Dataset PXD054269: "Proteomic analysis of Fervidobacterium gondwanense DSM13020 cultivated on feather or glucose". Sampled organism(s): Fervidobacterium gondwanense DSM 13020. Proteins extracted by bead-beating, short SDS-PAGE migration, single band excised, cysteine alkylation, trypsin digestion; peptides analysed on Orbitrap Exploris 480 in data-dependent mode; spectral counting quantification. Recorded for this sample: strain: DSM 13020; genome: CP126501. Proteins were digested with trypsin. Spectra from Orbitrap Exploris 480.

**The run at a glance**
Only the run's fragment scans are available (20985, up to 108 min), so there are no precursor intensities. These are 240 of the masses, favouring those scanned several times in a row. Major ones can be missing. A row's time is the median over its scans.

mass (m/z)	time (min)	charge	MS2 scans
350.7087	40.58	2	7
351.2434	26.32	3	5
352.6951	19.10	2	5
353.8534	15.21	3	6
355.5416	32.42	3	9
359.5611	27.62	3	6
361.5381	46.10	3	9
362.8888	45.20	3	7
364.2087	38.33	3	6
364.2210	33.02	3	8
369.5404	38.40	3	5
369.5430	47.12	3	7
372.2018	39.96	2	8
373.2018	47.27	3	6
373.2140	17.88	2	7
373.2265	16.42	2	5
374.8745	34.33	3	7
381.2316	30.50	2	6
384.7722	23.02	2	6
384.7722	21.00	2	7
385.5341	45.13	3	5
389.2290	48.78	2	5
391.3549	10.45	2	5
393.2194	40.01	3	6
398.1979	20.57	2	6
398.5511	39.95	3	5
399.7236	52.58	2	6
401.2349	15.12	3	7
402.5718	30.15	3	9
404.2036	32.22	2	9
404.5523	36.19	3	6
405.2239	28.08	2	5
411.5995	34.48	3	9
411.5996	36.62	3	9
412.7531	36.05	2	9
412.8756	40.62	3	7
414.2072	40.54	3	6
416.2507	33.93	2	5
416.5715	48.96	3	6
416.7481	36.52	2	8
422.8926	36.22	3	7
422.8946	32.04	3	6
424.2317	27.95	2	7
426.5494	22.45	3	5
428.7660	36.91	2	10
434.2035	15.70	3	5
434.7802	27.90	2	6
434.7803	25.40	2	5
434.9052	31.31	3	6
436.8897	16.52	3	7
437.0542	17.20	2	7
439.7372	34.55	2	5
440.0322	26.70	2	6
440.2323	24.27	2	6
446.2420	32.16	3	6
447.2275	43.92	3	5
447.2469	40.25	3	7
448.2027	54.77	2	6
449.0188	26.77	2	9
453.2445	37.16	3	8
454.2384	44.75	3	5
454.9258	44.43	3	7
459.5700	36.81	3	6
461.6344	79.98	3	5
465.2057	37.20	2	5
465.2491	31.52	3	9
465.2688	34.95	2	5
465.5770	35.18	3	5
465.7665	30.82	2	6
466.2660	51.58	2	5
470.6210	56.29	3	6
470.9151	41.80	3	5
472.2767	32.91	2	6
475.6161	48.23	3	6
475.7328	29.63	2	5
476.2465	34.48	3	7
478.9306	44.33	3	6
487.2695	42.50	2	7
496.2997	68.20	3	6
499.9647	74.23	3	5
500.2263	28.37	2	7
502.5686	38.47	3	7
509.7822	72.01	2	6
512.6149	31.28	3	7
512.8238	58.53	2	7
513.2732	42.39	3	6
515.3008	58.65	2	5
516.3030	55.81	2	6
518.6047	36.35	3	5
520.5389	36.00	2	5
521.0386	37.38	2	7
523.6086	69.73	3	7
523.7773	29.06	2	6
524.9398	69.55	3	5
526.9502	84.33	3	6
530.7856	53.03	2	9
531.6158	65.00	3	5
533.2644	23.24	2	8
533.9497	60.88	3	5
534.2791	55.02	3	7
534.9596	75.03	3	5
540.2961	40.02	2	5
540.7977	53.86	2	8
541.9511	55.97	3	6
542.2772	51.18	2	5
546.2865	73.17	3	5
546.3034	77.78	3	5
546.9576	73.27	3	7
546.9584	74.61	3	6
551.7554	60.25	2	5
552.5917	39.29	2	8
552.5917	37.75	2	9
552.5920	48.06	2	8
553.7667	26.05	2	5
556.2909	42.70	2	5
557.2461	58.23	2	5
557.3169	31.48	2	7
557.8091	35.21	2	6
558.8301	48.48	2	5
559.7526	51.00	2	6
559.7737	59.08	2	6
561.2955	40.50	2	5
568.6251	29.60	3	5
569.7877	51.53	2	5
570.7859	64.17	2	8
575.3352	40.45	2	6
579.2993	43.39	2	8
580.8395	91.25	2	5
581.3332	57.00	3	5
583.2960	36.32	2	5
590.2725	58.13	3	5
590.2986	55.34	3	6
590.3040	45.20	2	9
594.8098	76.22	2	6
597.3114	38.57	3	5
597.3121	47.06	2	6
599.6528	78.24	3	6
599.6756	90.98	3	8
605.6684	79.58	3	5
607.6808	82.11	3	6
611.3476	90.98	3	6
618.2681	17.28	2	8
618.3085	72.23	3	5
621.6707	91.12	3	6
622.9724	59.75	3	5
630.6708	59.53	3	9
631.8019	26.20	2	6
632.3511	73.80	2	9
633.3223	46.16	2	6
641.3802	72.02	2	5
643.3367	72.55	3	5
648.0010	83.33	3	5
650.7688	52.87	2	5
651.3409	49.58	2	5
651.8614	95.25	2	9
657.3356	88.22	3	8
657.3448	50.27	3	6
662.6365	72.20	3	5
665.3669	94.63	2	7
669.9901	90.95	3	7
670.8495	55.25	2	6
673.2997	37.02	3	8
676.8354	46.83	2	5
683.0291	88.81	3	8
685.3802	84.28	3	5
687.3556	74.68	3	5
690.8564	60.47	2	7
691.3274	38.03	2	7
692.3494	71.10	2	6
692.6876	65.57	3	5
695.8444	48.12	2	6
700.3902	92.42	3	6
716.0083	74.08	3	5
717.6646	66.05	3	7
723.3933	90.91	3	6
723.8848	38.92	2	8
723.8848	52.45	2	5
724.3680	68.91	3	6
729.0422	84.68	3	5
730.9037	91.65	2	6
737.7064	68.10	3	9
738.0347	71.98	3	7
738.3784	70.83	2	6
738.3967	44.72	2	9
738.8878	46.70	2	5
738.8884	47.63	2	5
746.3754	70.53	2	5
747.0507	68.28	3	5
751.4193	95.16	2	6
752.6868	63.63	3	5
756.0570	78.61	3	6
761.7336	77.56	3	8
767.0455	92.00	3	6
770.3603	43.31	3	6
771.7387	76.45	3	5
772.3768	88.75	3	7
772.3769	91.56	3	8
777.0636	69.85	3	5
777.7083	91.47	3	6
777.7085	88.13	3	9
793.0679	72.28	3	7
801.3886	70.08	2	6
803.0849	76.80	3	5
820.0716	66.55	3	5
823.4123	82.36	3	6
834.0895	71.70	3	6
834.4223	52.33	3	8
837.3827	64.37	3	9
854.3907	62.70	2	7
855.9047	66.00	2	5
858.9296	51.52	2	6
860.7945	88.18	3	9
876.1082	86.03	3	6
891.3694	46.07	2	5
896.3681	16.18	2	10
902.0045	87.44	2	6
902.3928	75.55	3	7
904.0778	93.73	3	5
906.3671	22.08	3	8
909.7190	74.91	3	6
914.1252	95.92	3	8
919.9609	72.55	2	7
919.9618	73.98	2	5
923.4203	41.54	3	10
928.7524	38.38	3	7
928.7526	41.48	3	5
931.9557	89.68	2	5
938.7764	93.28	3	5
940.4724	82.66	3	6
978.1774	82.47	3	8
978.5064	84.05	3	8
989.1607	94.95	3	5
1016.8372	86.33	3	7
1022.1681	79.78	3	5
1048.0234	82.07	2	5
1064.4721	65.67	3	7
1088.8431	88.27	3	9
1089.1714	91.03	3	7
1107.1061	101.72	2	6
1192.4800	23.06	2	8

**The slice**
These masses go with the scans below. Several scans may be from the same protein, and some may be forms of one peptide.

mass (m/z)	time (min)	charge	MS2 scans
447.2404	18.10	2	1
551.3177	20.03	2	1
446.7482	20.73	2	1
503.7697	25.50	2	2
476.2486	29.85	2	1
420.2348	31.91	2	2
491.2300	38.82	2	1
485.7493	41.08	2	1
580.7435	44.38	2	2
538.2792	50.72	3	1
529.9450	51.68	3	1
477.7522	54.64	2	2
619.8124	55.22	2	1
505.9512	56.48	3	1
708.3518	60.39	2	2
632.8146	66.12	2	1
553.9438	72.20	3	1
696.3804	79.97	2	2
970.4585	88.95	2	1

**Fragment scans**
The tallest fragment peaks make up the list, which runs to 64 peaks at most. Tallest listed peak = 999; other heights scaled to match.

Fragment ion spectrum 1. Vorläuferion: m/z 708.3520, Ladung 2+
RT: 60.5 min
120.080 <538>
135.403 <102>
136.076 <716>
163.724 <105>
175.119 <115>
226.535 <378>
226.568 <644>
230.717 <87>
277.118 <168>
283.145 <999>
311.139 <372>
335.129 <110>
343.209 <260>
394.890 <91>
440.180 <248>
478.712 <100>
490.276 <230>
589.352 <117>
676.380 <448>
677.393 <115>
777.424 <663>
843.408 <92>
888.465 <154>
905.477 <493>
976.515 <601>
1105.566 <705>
Potential peptides:
1. YFEAQTSVFPAR - 0.99
Source protein: Endoribonuclease L-PSP (SAMN02745226_00525, A0A1M7S5Q4)
Assigned peaks:
120.080 Imm-F
136.076 Imm-Y
175.119 y(1)
277.118 int. FE
283.145 a(2)
311.139 b(2)
343.209 y(3)
440.180 b(3)
490.276 y(4)
589.352 y(5)
676.380 y(6)
777.424 y(7)
888.465 y(8)-NH3
905.477 y(8)
976.515 y(9)
1105.566 y(10)

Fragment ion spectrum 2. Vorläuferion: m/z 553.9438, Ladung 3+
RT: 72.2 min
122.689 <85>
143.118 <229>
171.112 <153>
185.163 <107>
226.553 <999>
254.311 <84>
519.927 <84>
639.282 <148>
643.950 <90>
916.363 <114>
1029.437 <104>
Potential peptides:
1. GLLVTFIDNHDMER - 0.90
Source protein: Alpha-amylase (SAMN02745226_00350, A0A1M7RZ59)
Assigned peaks:
143.118 a(2)
171.112 b(2)
639.282 y(10)(2+)
916.363 y(7)
1029.437 y(8)

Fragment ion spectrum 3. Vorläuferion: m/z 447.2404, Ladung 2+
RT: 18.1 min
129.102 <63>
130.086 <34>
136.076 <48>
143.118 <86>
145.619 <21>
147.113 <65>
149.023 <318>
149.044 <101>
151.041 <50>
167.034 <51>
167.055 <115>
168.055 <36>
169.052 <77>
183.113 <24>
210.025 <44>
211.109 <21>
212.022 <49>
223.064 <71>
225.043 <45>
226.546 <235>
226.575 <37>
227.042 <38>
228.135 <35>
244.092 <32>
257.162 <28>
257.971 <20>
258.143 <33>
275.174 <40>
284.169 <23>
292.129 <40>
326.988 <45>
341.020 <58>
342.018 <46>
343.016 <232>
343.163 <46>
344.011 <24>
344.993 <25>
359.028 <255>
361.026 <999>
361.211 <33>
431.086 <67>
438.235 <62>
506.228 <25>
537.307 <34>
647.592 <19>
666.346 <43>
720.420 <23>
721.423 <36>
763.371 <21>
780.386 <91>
Potential peptides:
1. INEVYQK - 0.90
Source protein: Endoribonuclease L-PSP (SAMN02745226_00525, A0A1M7S5Q4)
Assigned peaks:
129.102 y(1)-H2O
130.086 y(1)-NH3
136.076 Imm-Y
147.113 y(1)
211.109 b(2)-NH3
228.135 b(2)
257.162 y(2)-H2O
258.143 y(2)-NH3
275.174 y(2)
438.235 y(3)
537.307 y(4)
666.346 y(5)
780.386 y(6)

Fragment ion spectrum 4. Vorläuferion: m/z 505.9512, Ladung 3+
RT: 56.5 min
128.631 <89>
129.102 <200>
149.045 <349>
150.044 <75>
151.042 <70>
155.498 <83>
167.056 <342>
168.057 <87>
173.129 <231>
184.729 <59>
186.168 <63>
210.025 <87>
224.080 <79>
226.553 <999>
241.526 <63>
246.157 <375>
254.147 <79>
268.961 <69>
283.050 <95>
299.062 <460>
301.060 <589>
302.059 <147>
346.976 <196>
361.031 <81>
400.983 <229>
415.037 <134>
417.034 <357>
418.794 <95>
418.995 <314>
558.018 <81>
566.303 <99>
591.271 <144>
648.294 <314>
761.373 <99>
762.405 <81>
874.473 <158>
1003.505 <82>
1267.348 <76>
Potential peptides:
1. VTALKEILGETDAR - 0.99
Source protein: Alpha-amylase (SAMN02745226_00350, A0A1M7RZ59)
Assigned peaks:
173.129 a(2)
246.157 y(2)
254.147 b(3)-H2O
566.303 y(10)(2+)
591.271 y(5)
648.294 y(6)
761.373 y(7)
874.473 y(8)
1003.505 y(9)

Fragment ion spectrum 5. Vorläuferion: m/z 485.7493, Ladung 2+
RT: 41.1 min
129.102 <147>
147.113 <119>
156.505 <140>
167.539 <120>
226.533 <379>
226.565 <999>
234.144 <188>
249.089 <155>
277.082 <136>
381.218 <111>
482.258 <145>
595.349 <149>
Potential peptides:
1. M(ox)EVLTFSK - 0.99
Source protein: Endoribonuclease L-PSP (SAMN02745226_00525, A0A1M7S5Q4)
Assigned peaks:
129.102 y(1)-H2O
147.113 y(1)
234.144 y(2)
249.089 a(2)
277.082 b(2)
381.218 y(3)
482.258 y(4)
595.349 y(5)

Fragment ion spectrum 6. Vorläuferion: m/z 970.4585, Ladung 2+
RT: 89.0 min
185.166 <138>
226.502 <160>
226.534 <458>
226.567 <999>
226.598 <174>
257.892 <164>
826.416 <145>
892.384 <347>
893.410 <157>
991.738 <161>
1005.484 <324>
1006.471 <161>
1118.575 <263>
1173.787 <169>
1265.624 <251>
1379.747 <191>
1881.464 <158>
Potential peptides:
1. SSEEELFIIMNTANDAR - 0.90
Source protein: Alpha-amylase (SAMN02745226_00350, A0A1M7RZ59)
Assigned peaks:
892.384 y(8)
1005.484 y(9)
1118.575 y(10)
1265.624 y(11)

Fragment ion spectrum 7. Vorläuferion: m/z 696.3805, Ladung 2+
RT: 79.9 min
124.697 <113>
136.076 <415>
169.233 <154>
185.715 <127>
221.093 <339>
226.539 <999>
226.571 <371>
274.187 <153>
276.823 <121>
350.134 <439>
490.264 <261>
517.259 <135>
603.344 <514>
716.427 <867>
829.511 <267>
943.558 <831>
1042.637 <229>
Potential peptides:
1. YGEVNILLSEVR - 0.99
Source protein: Alpha-amylase (SAMN02745226_00350, A0A1M7RZ59)
Assigned peaks:
136.076 Imm-Y
221.093 b(2)
274.187 y(2)
350.134 b(3)
490.264 y(4)
603.344 y(5)
716.427 y(6)
829.511 y(7)
943.558 y(8)
1042.637 y(9)

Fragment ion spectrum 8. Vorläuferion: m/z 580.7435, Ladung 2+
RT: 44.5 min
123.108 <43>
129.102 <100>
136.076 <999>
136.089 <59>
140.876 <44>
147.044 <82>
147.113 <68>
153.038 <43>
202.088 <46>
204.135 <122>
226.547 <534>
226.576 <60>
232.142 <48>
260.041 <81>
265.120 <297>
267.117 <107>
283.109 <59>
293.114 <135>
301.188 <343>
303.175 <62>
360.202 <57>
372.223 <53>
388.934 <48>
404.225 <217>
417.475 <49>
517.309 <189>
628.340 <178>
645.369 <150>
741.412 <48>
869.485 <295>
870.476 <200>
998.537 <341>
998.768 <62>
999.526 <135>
Potential peptides: no reliable match

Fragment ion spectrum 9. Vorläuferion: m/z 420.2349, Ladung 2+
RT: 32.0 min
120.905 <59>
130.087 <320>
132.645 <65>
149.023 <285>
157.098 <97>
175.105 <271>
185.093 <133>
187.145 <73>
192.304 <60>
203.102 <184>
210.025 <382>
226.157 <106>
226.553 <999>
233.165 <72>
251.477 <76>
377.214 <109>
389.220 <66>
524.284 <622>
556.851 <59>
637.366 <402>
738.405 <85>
Potential peptides:
1. TTIFTTR - 0.99
Source protein: Endoribonuclease L-PSP (SAMN02745226_00525, A0A1M7S5Q4)
Assigned peaks:
175.105 a(2)
185.093 b(2)-H2O
203.102 b(2)
377.214 y(3)
524.284 y(4)
637.366 y(5)

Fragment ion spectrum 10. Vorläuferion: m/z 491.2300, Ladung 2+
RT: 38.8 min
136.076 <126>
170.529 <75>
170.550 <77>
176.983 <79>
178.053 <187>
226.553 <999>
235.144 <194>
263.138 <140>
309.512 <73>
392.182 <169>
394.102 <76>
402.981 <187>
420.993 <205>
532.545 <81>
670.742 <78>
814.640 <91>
Potential peptides:
1. VYELQSNE - 0.90
Source protein: Glycosyl hydrolases family 16 (SAMN02745226_00451, A0A1M7S4L0)
Assigned peaks:
136.076 Imm-Y
235.144 a(2)
263.138 b(2)
392.182 b(3)

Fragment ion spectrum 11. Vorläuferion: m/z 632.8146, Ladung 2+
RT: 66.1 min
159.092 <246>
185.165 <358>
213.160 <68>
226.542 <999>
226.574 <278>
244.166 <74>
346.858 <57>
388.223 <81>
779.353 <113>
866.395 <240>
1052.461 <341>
Potential peptides:
1. LVWSDEFSGPK - 0.99
Source protein: Glycosyl hydrolases family 16 (SAMN02745226_00451, A0A1M7S4L0)
Assigned peaks:
159.092 Imm-W
185.165 a(2)
213.160 b(2)
244.166 y(2)
388.223 y(4)
779.353 y(7)
866.395 y(8)
1052.461 y(9)

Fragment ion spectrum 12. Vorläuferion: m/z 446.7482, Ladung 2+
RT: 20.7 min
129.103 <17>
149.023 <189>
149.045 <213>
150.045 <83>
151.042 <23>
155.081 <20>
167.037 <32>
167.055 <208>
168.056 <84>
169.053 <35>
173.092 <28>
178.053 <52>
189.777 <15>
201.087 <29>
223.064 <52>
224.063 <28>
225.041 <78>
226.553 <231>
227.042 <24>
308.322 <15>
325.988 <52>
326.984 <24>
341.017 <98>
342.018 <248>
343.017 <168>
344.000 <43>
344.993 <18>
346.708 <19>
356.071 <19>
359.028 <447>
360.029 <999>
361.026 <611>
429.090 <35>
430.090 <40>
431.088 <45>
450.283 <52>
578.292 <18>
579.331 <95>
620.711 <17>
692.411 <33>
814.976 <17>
Potential peptides:
1. EAIEFRK - 0.90
Source protein: Alpha-amylase (SAMN02745226_00350, A0A1M7RZ59)
Assigned peaks:
129.103 y(1)-H2O
173.092 a(2)
201.087 b(2)
346.708 y(5)(2+)
450.283 y(3)
579.331 y(4)
692.411 y(5)

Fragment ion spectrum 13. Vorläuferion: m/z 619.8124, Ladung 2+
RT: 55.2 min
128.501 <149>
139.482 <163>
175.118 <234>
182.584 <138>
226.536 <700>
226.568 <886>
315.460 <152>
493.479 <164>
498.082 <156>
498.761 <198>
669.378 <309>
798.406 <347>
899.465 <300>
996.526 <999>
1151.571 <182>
Potential peptides:
1. GGQPTEFLAYR - 0.99
Source protein: Alpha-amylase (SAMN02745226_00350, A0A1M7RZ59)
Assigned peaks:
175.118 y(1)
498.761 y(8)(2+)
669.378 y(5)
798.406 y(6)
899.465 y(7)
996.526 y(8)

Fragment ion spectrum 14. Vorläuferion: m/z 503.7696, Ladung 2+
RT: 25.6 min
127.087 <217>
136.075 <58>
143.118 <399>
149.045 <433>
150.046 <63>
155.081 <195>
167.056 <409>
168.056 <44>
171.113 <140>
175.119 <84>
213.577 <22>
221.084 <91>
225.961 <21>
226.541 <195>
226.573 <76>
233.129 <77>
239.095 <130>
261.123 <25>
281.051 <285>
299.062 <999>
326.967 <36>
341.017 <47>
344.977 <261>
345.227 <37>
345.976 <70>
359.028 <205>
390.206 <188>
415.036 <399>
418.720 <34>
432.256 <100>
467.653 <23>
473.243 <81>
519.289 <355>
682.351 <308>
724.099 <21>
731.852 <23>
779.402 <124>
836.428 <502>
Potential peptides:
1. AVGPYSSAVR - 0.99
Source protein: Endoribonuclease L-PSP (SAMN02745226_00525, A0A1M7S5Q4)
Assigned peaks:
136.075 Imm-Y
143.118 a(2)
171.113 b(2)
175.119 y(1)
345.227 y(3)
390.206 y(7)(2+)
418.720 y(8)(2+)
432.256 y(4)
519.289 y(5)
682.351 y(6)
779.402 y(7)
836.428 y(8)

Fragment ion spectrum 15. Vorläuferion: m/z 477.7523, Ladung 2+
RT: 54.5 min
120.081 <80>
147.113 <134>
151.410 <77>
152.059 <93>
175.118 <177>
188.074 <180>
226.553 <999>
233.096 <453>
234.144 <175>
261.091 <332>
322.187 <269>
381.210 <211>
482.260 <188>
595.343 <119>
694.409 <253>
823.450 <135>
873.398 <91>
Relative to scan 5, the neutral mass is about 15.99 Da lighter. Recurring here: scan 5's y(1), y(2), y(3), y(4) and y(5). Shifted by that mass: that scan's b(2) to 261.091.
Potential peptides:
1. MEVLTFSK - 0.99
Source protein: Endoribonuclease L-PSP (SAMN02745226_00525, A0A1M7S5Q4)
Assigned peaks:
120.081 Imm-F
147.113 y(1)
233.096 a(2)
234.144 y(2)
261.091 b(2)
381.210 y(3)
482.260 y(4)
595.343 y(5)
694.409 y(6)
823.450 y(7)

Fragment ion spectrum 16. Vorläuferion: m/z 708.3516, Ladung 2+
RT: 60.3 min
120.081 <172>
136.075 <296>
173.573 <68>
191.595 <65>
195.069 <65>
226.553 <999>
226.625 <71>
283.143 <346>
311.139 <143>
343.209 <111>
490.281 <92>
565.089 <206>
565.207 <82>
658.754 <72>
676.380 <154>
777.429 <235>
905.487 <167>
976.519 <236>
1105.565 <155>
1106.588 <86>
Same precursor as scan 1 and at about the same time. The peaks in common include scan 1's b(2), y(3), y(4), y(6), y(7), y(8), y(9) and y(10).
Potential peptides:
1. YFEAQTSVFPAR - 0.99
Source protein: Endoribonuclease L-PSP (SAMN02745226_00525, A0A1M7S5Q4)
Assigned peaks:
120.081 Imm-F
136.075 Imm-Y
283.143 a(2)
311.139 b(2)
343.209 y(3)
490.281 y(4)
676.380 y(6)
777.429 y(7)
905.487 y(8)
976.519 y(9)
1105.565 y(10)

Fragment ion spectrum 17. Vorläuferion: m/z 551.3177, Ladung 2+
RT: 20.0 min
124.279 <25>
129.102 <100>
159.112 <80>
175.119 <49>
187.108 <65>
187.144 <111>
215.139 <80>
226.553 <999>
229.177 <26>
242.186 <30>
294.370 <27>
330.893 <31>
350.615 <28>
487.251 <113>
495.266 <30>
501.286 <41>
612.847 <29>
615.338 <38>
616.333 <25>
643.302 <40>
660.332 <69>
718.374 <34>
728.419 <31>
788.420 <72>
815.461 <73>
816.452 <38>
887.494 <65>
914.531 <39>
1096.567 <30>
Potential peptides:
1. VSVSIKPNEK with an M+1 precursor - 0.90
2. TLVKGEAIDR - 0.05
Source protein: Alpha-amylase (SAMN02745226_00350, A0A1M7RZ59)
Assigned peaks under the best match:
129.102 y(1)-H2O
159.112 a(2)
187.108 b(2)
487.251 y(4)
501.286 y(9)(2+)
615.338 y(5)
815.461 y(7)
914.531 y(8)

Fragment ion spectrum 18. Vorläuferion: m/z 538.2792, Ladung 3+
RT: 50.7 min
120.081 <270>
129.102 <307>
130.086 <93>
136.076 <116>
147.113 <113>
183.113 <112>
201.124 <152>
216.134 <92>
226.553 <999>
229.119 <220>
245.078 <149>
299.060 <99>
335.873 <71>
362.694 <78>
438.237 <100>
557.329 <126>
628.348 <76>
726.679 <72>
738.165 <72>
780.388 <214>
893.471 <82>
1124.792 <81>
Compared with scan 3, the neutral mass is about 719.35 Da heavier. Recurring here: that scan's y(1), y(3) and y(6).
Potential peptides:
1. LDEFSKINEVYQK - 0.99
Source protein: Endoribonuclease L-PSP (SAMN02745226_00525, A0A1M7S5Q4)
Assigned peaks:
120.081 Imm-F
129.102 y(1)-H2O
130.086 y(1)-NH3
136.076 Imm-Y
147.113 y(1)
201.124 a(2)
229.119 b(2)
438.237 y(3)
780.388 y(6)
893.471 y(7)

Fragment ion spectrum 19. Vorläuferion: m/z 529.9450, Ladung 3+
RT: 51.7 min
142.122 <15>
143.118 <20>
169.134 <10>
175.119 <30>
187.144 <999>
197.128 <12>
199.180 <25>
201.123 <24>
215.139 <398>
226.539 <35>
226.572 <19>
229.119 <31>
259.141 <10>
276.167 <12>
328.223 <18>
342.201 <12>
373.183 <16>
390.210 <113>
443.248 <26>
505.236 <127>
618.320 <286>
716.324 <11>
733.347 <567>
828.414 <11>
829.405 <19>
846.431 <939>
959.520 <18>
Potential peptides: not identified
A peptide near this m/z would explain some peaks: TLLDIDNTR (2+, m/z 530.78): y(1) 175.119, b(2) 215.139, y(2) 276.167, b(3) 328.223, y(3) 390.210, b(4) 443.248, y(4) 505.236, y(5) 618.320, y(6) 733.347, y(7) 846.431, y(8) 959.520

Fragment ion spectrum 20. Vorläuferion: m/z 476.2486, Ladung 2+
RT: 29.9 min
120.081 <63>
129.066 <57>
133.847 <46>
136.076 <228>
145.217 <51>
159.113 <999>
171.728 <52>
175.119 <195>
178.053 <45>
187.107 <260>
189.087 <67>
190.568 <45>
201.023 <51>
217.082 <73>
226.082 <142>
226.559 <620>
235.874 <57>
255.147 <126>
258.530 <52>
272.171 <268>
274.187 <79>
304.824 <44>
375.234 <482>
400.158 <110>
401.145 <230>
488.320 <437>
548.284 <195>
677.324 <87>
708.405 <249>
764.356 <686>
Potential peptides:
1. ENGYITVR - 0.95
Source protein: Alpha-amylase (SAMN02745226_00350, A0A1M7RZ59)
Assigned peaks:
136.076 Imm-Y
175.119 y(1)
226.082 b(2)-H2O
274.187 y(2)
375.234 y(3)
488.320 y(4)
708.405 y(6)

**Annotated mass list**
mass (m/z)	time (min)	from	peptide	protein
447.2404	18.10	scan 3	INEVYQK	Endoribonuclease L-PSP (A0A1M7S5Q4)
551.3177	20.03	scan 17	VSVSIKPNEK with an M+1 precursor	Alpha-amylase (A0A1M7RZ59)
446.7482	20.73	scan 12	EAIEFRK	Alpha-amylase (A0A1M7RZ59)
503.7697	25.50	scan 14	AVGPYSSAVR	Endoribonuclease L-PSP (A0A1M7S5Q4)
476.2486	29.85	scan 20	ENGYITVR	Alpha-amylase (A0A1M7RZ59)
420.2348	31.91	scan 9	TTIFTTR	Endoribonuclease L-PSP (A0A1M7S5Q4)
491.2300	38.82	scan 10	VYELQSNE	Glycosyl hydrolases family 16 (A0A1M7S4L0)
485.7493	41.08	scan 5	M(ox)EVLTFSK	Endoribonuclease L-PSP (A0A1M7S5Q4)
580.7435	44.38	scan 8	unassigned	-
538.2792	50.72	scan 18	LDEFSKINEVYQK	Endoribonuclease L-PSP (A0A1M7S5Q4)
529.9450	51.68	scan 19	unassigned	-
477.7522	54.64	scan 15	MEVLTFSK	Endoribonuclease L-PSP (A0A1M7S5Q4)
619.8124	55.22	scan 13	GGQPTEFLAYR	Alpha-amylase (A0A1M7RZ59)
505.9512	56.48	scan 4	VTALKEILGETDAR	Alpha-amylase (A0A1M7RZ59)
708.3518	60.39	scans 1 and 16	YFEAQTSVFPAR	Endoribonuclease L-PSP (A0A1M7S5Q4)
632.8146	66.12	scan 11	LVWSDEFSGPK	Glycosyl hydrolases family 16 (A0A1M7S4L0)
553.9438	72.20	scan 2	GLLVTFIDNHDMER	Alpha-amylase (A0A1M7RZ59)
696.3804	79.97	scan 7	YGEVNILLSEVR	Alpha-amylase (A0A1M7RZ59)
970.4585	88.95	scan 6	SSEEELFIIMNTANDAR	Alpha-amylase (A0A1M7RZ59)

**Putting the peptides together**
- Scans 1, 3, 5, 9, 14, 15, 16 and 18: 6 peptides of Endoribonuclease L-PSP (SAMN02745226_00525, A0A1M7S5Q4). These scans cover residues 1-8, 12-21 and 74-105 of its 128 residues.
- Scans 2, 4, 6, 7, 12, 13, 17 and 20: 8 peptides of Alpha-amylase (SAMN02745226_00350, A0A1M7RZ59). These scans cover residues 335-345, 356-369, 435-441, 448-459, 470-486, 518-525 and 550-573 of its 840 residues.
- Scans 10 and 11: 2 peptides of Glycosyl hydrolases family 16 (SAMN02745226_00451, A0A1M7S4L0). These scans cover residues 39-49 and 276-283 of its 283 residues.